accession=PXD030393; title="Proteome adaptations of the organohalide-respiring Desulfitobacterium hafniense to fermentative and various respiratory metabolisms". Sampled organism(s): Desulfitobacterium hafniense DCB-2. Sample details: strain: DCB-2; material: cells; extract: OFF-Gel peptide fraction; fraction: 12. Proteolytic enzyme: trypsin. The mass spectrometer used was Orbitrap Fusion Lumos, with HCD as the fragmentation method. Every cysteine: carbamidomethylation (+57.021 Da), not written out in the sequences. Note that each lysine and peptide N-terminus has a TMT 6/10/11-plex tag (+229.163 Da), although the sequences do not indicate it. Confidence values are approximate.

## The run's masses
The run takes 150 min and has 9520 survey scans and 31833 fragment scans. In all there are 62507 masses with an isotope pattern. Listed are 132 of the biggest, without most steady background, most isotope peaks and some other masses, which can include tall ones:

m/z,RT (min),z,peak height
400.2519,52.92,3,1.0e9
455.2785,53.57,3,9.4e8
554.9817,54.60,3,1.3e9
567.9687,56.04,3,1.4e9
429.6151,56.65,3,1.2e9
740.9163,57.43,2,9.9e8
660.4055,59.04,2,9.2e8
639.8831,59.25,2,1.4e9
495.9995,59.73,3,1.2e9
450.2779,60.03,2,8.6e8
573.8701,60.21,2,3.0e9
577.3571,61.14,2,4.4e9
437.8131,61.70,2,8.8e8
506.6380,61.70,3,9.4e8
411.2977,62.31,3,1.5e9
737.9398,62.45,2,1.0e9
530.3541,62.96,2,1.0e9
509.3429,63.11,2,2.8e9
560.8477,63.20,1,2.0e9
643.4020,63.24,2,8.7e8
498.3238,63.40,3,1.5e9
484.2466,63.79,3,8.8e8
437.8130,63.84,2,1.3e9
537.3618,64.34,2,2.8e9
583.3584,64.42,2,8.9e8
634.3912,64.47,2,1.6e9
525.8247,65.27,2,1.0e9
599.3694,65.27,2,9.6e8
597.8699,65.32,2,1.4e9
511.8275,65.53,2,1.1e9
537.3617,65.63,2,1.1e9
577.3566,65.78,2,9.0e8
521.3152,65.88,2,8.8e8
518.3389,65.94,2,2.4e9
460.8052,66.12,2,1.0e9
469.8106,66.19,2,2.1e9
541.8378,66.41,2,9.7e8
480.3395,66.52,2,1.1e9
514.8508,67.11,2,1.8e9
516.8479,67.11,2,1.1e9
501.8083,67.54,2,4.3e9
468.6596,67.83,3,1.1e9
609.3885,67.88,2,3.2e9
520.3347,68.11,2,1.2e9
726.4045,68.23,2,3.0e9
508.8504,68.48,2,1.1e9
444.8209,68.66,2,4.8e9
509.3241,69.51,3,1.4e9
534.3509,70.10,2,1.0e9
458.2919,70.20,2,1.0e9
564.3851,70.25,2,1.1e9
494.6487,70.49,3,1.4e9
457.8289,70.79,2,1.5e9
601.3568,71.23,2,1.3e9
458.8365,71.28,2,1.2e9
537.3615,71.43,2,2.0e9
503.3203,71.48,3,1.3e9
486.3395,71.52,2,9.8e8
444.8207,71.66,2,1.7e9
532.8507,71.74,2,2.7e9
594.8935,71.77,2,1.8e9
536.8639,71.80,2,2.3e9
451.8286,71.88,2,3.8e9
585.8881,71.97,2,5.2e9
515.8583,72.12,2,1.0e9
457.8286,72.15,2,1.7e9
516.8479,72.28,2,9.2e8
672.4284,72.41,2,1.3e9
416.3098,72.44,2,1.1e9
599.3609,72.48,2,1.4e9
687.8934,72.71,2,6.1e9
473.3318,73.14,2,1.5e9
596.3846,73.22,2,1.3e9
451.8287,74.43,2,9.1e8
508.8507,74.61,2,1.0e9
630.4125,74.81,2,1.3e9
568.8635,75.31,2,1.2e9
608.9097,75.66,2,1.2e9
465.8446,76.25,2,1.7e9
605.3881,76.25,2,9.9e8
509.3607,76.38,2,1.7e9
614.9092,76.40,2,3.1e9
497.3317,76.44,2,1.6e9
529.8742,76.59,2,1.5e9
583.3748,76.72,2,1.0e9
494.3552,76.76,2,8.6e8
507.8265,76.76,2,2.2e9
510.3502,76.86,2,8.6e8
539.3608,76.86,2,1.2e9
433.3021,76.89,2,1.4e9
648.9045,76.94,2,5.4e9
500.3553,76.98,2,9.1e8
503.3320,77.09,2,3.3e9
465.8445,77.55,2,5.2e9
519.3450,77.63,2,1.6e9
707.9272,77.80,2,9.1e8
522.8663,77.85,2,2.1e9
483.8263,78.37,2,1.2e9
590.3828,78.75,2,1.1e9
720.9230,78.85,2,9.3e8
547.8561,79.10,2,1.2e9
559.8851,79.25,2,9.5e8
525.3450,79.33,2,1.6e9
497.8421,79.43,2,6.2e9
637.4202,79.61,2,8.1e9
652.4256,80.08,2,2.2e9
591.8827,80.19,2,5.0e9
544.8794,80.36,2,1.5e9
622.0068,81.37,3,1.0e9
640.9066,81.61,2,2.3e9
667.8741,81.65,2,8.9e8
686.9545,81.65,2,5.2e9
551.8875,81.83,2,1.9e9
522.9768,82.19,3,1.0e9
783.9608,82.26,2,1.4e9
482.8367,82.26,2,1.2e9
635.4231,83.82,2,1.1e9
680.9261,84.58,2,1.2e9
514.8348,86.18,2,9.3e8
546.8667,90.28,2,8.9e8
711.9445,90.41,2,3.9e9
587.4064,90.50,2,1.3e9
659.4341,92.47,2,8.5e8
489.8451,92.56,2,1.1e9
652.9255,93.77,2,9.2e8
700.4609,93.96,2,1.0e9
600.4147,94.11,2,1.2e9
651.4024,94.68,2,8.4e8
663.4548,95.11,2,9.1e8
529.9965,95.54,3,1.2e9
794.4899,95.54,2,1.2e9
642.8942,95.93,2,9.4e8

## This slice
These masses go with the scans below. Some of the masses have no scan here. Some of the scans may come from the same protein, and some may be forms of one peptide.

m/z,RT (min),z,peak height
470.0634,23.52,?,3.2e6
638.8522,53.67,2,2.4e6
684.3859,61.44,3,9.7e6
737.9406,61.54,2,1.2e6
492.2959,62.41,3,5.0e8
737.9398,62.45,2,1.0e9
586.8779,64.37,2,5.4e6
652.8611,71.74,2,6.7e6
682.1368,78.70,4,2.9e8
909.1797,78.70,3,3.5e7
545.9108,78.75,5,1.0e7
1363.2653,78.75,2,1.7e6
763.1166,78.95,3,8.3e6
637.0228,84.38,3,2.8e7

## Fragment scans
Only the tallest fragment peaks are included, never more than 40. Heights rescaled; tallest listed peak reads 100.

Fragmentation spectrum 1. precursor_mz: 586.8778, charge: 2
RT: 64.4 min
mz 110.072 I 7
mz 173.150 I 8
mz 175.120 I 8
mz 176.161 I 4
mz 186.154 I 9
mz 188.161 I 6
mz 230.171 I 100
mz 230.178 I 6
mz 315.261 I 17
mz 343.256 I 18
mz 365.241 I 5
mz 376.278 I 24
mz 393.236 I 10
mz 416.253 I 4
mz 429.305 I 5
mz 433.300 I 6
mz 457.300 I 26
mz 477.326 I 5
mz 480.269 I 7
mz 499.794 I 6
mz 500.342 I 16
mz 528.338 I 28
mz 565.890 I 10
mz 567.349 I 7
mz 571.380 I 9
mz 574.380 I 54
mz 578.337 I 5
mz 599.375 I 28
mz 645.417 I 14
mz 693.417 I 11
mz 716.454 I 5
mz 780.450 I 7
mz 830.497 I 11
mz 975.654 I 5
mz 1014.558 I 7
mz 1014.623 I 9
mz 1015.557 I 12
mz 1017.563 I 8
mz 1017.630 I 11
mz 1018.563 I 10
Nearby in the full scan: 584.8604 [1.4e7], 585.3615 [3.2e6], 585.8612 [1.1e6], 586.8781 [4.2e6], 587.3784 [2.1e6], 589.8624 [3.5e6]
Peptide: LNAAPTK - 0.99
Source protein: Urocanate reductase (Dhaf_4309, B8FUP4)
Interpreted peaks: cleaved tag (230.17) | y3 (574.38) | b4 (599.38) | b3 (528.34) | b2 (457.30) | y1 (376.28) | b1 (343.26) | a1 (315.26) | a3 (500.34) | y4 (645.42) | y6 (830.50) | a4 (571.38) | b6-NH3 (780.45) | y5 (716.45) | y2 (477.33) | a2 (429.31)

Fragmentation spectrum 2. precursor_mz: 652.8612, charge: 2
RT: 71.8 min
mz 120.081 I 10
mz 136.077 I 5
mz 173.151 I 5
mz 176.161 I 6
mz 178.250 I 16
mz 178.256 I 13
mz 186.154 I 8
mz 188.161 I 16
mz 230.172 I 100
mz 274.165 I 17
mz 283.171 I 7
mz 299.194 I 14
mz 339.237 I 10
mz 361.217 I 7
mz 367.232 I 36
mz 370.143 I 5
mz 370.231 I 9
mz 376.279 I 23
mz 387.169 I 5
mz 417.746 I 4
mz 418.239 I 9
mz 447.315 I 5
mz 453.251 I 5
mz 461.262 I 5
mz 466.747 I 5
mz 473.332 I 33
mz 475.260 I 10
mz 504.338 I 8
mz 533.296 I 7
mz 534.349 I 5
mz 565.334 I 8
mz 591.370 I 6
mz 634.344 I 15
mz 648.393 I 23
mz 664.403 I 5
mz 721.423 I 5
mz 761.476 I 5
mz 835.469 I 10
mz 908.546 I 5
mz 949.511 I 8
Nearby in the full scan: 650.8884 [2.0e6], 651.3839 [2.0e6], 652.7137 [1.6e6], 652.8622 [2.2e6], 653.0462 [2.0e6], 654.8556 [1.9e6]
Peptide: unknown

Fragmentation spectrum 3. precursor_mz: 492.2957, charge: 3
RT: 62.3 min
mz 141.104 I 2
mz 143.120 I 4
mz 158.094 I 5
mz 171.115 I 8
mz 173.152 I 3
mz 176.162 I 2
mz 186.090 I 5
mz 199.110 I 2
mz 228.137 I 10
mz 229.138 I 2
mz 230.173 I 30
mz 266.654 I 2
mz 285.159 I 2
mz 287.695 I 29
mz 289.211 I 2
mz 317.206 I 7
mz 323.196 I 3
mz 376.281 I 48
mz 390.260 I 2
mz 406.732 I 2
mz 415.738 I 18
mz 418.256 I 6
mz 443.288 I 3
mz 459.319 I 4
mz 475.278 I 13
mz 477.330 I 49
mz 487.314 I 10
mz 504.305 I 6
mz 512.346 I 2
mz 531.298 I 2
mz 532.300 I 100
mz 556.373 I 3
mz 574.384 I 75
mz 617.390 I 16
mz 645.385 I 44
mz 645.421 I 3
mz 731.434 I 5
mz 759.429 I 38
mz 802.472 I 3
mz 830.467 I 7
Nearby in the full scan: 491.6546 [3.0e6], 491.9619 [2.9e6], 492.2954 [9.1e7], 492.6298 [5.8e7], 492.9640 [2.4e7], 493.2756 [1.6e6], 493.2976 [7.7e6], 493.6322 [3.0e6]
Relative to scan 1, the neutral mass is about 302.12 Da heavier. Recurring here: that scan's y1, y2, y3 and y4. Shifted by that mass: that scan's b1 to 645.39 (b5 here), b2 to 759.43 (b6 here), b3 to 830.47 (b7 here).
Peptide: STGGLNAAPTK - 0.99
Source protein: Urocanate reductase (Dhaf_4309, B8FUP4)
Interpreted peaks: b4 (532.30) | y3 (574.38) | y2 (477.33) | y1 (376.28) | b5 (645.39) | b6 (759.43) | cleaved tag (230.17) | y3 2+ (287.70) | a5 (617.39) | b3 (475.28) | internal LN (228.14) | internal GL (171.12) | b7 (830.47) | b1 (317.21) | b2 (418.26) | a4 (504.31) | internal NA-CO (158.09) | a6 (731.43) | internal NA (186.09) | y2-H2O (459.32) | internal GL-CO (143.12) | y3-H2O (556.37) | y4 (645.42) | a7 (802.47) | internal PT (199.11) | internal GLN (285.16) | a1 (289.21) | a2 (390.26)

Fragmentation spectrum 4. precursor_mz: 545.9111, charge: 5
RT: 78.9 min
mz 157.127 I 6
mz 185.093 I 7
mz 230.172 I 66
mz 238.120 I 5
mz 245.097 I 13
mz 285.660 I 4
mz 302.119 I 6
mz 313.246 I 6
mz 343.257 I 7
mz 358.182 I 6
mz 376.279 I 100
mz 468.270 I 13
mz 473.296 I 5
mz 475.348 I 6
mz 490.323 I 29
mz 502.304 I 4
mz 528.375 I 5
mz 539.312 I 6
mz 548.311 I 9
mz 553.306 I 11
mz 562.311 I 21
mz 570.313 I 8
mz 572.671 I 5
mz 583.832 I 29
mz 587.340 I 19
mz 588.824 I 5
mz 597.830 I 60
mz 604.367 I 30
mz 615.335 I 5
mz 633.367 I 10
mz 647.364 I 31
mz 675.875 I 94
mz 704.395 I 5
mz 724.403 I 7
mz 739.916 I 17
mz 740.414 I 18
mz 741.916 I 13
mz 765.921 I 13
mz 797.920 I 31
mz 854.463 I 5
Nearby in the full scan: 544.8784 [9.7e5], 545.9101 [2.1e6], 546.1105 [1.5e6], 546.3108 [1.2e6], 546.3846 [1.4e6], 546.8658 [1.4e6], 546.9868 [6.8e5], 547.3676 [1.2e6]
Peptide: IHRPSDTSAVGPM(+15.99)LVTTLNNK - 0.99
Source protein: Urocanate reductase (Dhaf_4309, B8FUP4)
Interpreted peaks: y1 (376.28) | b11 2+ (675.88) | cleaved tag (230.17) | b9 2+ (597.83) | b13 2+ (797.92) | b10 2+ (647.36) | y3 (604.37) | y2 (490.32) | b8 2+ (562.31) | y3-NH3 (587.34) | b6 2+ (468.27) | internal PM(+15.99) (245.10) | b8-H2O 2+ (553.31) | internal PS (185.09) | b1 (343.26) | b12 2+ (724.40) | internal GPM(+15.99) (302.12) | internal PM(+15.99)L (358.18) | b14 2+ (854.46) | y2-NH3 (473.30) | b9-H2O 2+ (588.82)

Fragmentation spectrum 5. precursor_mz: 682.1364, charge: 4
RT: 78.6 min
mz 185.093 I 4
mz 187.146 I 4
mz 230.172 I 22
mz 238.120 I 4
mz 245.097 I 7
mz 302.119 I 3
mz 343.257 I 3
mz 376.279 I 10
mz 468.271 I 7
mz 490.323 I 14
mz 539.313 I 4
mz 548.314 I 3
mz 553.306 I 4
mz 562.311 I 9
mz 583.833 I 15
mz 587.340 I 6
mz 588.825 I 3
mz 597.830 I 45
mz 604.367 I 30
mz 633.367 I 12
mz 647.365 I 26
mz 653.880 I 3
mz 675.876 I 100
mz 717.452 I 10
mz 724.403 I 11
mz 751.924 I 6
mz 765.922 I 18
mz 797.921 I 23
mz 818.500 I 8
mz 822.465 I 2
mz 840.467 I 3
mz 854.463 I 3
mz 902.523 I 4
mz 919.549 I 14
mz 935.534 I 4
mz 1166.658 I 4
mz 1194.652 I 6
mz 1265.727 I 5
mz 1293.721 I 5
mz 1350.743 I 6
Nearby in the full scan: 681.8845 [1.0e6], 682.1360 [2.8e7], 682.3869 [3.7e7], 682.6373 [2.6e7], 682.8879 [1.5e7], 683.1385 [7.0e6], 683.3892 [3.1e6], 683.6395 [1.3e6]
The same neutral mass as scan 4, at another charge and at about the same time. Shared peaks include that scan's b10 2+, b11 2+, b12 2+, b13 2+, b14 2+, y1, y2 and y3.
Peptide: IHRPSDTSAVGPM(+15.99)LVTTLNNK - 0.99
Source protein: Urocanate reductase (Dhaf_4309, B8FUP4)
Interpreted peaks: b11 2+ (675.88) | b9 2+ (597.83) | y3 (604.37) | b10 2+ (647.37) | b13 2+ (797.92) | cleaved tag (230.17) | y6 (919.55) | y2 (490.32) | b12 2+ (724.40) | y1 (376.28) | y4 (717.45) | b8 2+ (562.31) | y5 (818.50) | b6 2+ (468.27) | internal PM(+15.99) (245.10) | b11 (1350.74) | y3-NH3 (587.34) | b9 (1194.65) | a10 (1265.73) | b10 (1293.72) | b8-H2O 2+ (553.31) | internal PS (185.09) | a9 (1166.66) | b6 (935.53) | y6-NH3 (902.52) | internal GPM(+15.99) (302.12) | b9-H2O 2+ (588.83) | b1 (343.26) | b14 2+ (854.46)

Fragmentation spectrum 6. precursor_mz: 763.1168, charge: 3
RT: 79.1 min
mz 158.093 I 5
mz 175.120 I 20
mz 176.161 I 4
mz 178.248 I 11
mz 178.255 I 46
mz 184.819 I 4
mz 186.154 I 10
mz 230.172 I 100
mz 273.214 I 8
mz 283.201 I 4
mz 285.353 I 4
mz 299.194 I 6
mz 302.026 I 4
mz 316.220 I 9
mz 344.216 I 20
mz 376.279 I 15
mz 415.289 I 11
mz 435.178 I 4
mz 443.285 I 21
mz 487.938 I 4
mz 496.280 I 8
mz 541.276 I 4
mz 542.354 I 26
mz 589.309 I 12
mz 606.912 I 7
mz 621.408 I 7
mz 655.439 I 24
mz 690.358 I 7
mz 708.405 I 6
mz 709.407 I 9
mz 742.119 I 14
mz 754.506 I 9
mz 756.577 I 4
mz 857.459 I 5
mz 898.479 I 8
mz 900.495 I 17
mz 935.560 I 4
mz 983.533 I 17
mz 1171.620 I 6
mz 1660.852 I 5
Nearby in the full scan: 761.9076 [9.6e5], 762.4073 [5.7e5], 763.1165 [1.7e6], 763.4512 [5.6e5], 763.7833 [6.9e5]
Peptide: NVVLVEKM(+15.99)PITGGNSVR - 0.99
Source protein: Urocanate reductase (Dhaf_4309, B8FUP4)
Interpreted peaks: cleaved tag (230.17) | b3 (542.35) | b4 (655.44) | b2 (443.29) | b1 (344.22) | y1 (175.12) | y10-CH4SO (983.53) | y9 (900.50) | y6 (589.31) | a2 (415.29) | b5 (754.51) | a1 (316.22) | y7 (690.36) | y1-NH3 (158.09)

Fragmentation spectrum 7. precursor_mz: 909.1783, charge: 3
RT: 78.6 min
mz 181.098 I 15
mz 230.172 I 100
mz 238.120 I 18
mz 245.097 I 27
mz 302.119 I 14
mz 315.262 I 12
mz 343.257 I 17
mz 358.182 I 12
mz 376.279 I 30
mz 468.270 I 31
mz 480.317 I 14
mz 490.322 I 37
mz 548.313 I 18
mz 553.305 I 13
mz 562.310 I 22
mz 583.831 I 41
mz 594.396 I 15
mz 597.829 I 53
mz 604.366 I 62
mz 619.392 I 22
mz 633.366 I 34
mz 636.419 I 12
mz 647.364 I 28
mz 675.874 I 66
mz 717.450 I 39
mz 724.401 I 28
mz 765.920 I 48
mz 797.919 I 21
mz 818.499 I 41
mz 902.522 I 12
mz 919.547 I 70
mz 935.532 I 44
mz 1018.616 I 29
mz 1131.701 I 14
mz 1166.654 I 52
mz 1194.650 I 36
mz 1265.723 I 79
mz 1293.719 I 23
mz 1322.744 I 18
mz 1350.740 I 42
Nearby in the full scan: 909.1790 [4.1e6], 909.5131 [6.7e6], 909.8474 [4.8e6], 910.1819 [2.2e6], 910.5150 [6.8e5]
The same neutral mass as scan 5, at another charge and at about the same time. The peaks in common include scan 5's b12 2+, b13 2+, y1, y2, y3, y4, y5 and y6.
Peptide: IHRPSDTSAVGPM(+15.99)LVTTLNNK - 0.99
Source protein: Urocanate reductase (Dhaf_4309, B8FUP4)
Interpreted peaks: cleaved tag (230.17) | a10 (1265.72) | y6 (919.55) | b11 2+ (675.87) | y3 (604.37) | b9 2+ (597.83) | a9 (1166.65) | b6 (935.53) | b11 (1350.74) | y5 (818.50) | y4 (717.45) | y2 (490.32) | b9 (1194.65) | b6 2+ (468.27) | y1 (376.28) | y7 (1018.62) | b12 2+ (724.40) | b10 2+ (647.36) | internal PM(+15.99) (245.10) | b10 (1293.72) | b8 2+ (562.31) | b3-NH3 (619.39) | b13 2+ (797.92) | a11 (1322.74) | b1 (343.26) | y8 (1131.70) | b2 (480.32) | internal GPM(+15.99) (302.12) | b8-H2O 2+ (553.31) | b3 (636.42) | y6-NH3 (902.52) | internal PM(+15.99)L (358.18) | a1 (315.26)

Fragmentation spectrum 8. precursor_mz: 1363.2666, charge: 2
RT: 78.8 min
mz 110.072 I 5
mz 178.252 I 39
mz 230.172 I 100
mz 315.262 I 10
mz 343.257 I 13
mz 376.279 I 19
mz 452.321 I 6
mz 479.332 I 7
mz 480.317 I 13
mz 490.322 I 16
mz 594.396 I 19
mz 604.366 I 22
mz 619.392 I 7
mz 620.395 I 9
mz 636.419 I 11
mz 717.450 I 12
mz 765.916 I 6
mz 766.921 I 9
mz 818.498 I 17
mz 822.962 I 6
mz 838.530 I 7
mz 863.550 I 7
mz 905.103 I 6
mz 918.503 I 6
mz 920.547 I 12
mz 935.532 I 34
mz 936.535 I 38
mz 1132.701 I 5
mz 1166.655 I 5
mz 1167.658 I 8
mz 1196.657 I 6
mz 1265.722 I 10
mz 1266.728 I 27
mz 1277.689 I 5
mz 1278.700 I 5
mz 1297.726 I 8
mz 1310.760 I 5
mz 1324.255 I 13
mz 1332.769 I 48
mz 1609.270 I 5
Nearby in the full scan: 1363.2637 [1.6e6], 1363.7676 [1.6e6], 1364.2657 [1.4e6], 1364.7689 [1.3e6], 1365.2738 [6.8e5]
Same neutral mass as scan 4, in a different charge state and at about the same time. Recurring here: that scan's b1, y1, y2 and y3.
Peptide: IHRPSDTSAVGPM(+15.99)LVTTLNNK - 0.90
Source protein: Urocanate reductase (Dhaf_4309, B8FUP4)
Interpreted peaks: cleaved tag (230.17) | b6 isotope (936.54) | b6 (935.53) | y3 (604.37) | y1 (376.28) | y5 (818.50) | y2 (490.32) | b2 (480.32) | b1 (343.26) | y4 (717.45) | b3 (636.42) | a1 (315.26) | b3-NH3 (619.39) | a2 (452.32) | b6-NH3 (918.50) | imm. H (110.07)

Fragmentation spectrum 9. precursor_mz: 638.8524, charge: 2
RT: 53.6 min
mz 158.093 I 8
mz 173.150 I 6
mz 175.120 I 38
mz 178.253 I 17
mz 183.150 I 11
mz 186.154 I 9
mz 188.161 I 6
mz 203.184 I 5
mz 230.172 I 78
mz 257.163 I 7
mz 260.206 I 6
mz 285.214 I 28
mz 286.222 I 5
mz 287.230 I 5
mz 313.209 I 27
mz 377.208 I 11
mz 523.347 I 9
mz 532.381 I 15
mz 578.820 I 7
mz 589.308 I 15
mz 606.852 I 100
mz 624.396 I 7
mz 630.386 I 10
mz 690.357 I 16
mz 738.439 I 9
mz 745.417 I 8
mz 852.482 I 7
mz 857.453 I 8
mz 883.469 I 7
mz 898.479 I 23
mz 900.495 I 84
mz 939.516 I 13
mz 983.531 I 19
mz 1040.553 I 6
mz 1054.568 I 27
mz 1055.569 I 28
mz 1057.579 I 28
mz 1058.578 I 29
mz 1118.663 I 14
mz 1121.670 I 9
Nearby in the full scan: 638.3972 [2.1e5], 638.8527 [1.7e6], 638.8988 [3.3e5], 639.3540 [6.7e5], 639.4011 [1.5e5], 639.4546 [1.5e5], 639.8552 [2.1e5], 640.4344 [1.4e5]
Compared with scan 6, this peptide measures about 1010.64 Da lighter. The peaks in common include scan 6's y1, y6, y7 and y9.
Peptide: M(+15.99)PITGGNSVR - 0.99
Source protein: Urocanate reductase (Dhaf_4309, B8FUP4)
Interpreted peaks: prec-CH4SO 2+ (606.85) | y9 (900.50) | cleaved tag (230.17) | y1 (175.12) | b7-H2O (898.48) | y7 (690.36) | y6 (589.31) | b8-CH4SO (939.52) | b1 (377.21) | b6-CH4SO (738.44) | b3-CH4SO (523.35) | b5 (745.42) | y1-NH3 (158.09) | b4-CH4SO (624.40) | y9-NH3 (883.47) | b7-CH4SO (852.48) | y2-NH3 (257.16)

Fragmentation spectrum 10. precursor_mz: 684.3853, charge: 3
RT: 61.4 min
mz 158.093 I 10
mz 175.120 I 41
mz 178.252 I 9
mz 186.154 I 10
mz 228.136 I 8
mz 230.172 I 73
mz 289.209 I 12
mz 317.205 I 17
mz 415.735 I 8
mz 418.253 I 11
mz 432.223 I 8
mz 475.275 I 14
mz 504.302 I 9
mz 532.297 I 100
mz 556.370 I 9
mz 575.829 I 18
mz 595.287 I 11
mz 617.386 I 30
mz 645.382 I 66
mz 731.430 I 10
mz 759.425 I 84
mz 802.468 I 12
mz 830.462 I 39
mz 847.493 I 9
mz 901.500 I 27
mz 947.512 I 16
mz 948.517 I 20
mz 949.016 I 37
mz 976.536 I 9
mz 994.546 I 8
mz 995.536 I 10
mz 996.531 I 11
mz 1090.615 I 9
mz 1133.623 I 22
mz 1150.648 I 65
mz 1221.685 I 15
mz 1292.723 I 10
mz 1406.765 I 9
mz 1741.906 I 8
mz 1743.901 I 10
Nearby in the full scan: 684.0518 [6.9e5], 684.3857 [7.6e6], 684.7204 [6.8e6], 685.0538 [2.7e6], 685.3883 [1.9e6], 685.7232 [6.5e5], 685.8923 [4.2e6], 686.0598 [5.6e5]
Compared with scan 3, the neutral mass is about 576.27 Da heavier. The peaks in common include that scan's b1, b2, b3, b4, b5, b6 and b7. Moved by the same mass, divided by the ion's charge: scan 3's y3 to 1150.65 (y7 here), y3 2+ to 575.83 (y7 2+ here), y4 to 1221.69 (y8 here).
Peptide: STGGLNAAPTKYQER - 0.99
Source protein: Urocanate reductase (Dhaf_4309, B8FUP4)
Interpreted peaks: b4 (532.30) | b6 (759.43) | cleaved tag (230.17) | b5 (645.38) | y7 (1150.65) | y1 (175.12) | b7 (830.46) | a5 (617.39) | b8 (901.50) | y7-NH3 (1133.62) | y7 2+ (575.83) | b1 (317.21) | y8 (1221.69) | b3 (475.28) | a1 (289.21) | a7 (802.47) | y4 (595.29) | b2 (418.25) | y1-NH3 (158.09) | y9 (1292.72) | a6 (731.43) | internal PTKYQ (847.49) | internal PTK (556.37) | y10 (1406.77) | a4 (504.30) | internal PTKYQE (976.54) | internal LN (228.14) | y3 (432.22)

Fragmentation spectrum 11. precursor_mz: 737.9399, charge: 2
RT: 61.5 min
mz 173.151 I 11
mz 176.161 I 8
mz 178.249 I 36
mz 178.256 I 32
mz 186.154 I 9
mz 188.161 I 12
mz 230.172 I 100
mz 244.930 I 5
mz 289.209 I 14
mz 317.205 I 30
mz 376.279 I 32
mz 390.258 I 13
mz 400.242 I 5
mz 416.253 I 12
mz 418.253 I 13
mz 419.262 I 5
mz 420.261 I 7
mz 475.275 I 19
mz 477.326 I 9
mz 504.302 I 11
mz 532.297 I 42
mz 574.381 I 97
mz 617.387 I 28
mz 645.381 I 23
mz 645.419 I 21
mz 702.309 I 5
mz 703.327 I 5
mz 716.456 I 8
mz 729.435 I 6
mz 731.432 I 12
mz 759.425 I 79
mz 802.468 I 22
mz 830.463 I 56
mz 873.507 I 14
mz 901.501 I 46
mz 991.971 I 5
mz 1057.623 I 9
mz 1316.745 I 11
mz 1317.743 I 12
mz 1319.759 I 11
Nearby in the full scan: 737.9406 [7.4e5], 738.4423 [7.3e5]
The same neutral mass as scan 3, in a different charge state. Recurring here: scan 3's b4, b5, b6, b7, y1, y2, y3 and y4.
Peptide: STGGLNAAPTK - 0.99
Source protein: Urocanate reductase (Dhaf_4309, B8FUP4)
Interpreted peaks: cleaved tag (230.17) | y3 (574.38) | b6 (759.43) | b7 (830.46) | b8 (901.50) | b4 (532.30) | y1 (376.28) | b1 (317.21) | a5 (617.39) | b5 (645.38) | a7 (802.47) | y4 (645.42) | b3 (475.28) | a1 (289.21) | a8 (873.51) | a2 (390.26) | b2 (418.25) | a6 (731.43) | a4 (504.30) | y2 (477.33) | y9 (1057.62) | y5 (716.46) | b2-H2O (400.24)

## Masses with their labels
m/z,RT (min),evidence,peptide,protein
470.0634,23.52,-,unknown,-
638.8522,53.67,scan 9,M(+15.99)PITGGNSVR,Urocanate reductase (B8FUP4)
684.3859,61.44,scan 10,STGGLNAAPTKYQER,Urocanate reductase (B8FUP4)
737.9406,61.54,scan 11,STGGLNAAPTK,Urocanate reductase (B8FUP4)
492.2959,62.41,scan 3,STGGLNAAPTK,Urocanate reductase (B8FUP4)
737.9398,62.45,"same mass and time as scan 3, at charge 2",STGGLNAAPTK,Urocanate reductase (B8FUP4)
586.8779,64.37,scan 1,LNAAPTK,Urocanate reductase (B8FUP4)
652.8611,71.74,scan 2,unknown,-
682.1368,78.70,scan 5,IHRPSDTSAVGPM(+15.99)LVTTLNNK,Urocanate reductase (B8FUP4)
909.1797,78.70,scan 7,IHRPSDTSAVGPM(+15.99)LVTTLNNK,Urocanate reductase (B8FUP4)
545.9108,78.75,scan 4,IHRPSDTSAVGPM(+15.99)LVTTLNNK,Urocanate reductase (B8FUP4)
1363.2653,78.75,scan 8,IHRPSDTSAVGPM(+15.99)LVTTLNNK,Urocanate reductase (B8FUP4)
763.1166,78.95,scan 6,NVVLVEKM(+15.99)PITGGNSVR,Urocanate reductase (B8FUP4)
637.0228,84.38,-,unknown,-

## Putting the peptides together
- Scans 1, 3, 4, 5, 6, 7, 8, 9, 10 and 11: 6 peptides of Urocanate reductase (Dhaf_4309, B8FUP4). These scans cover residues 68-99 and 161-181 of its 598 residues.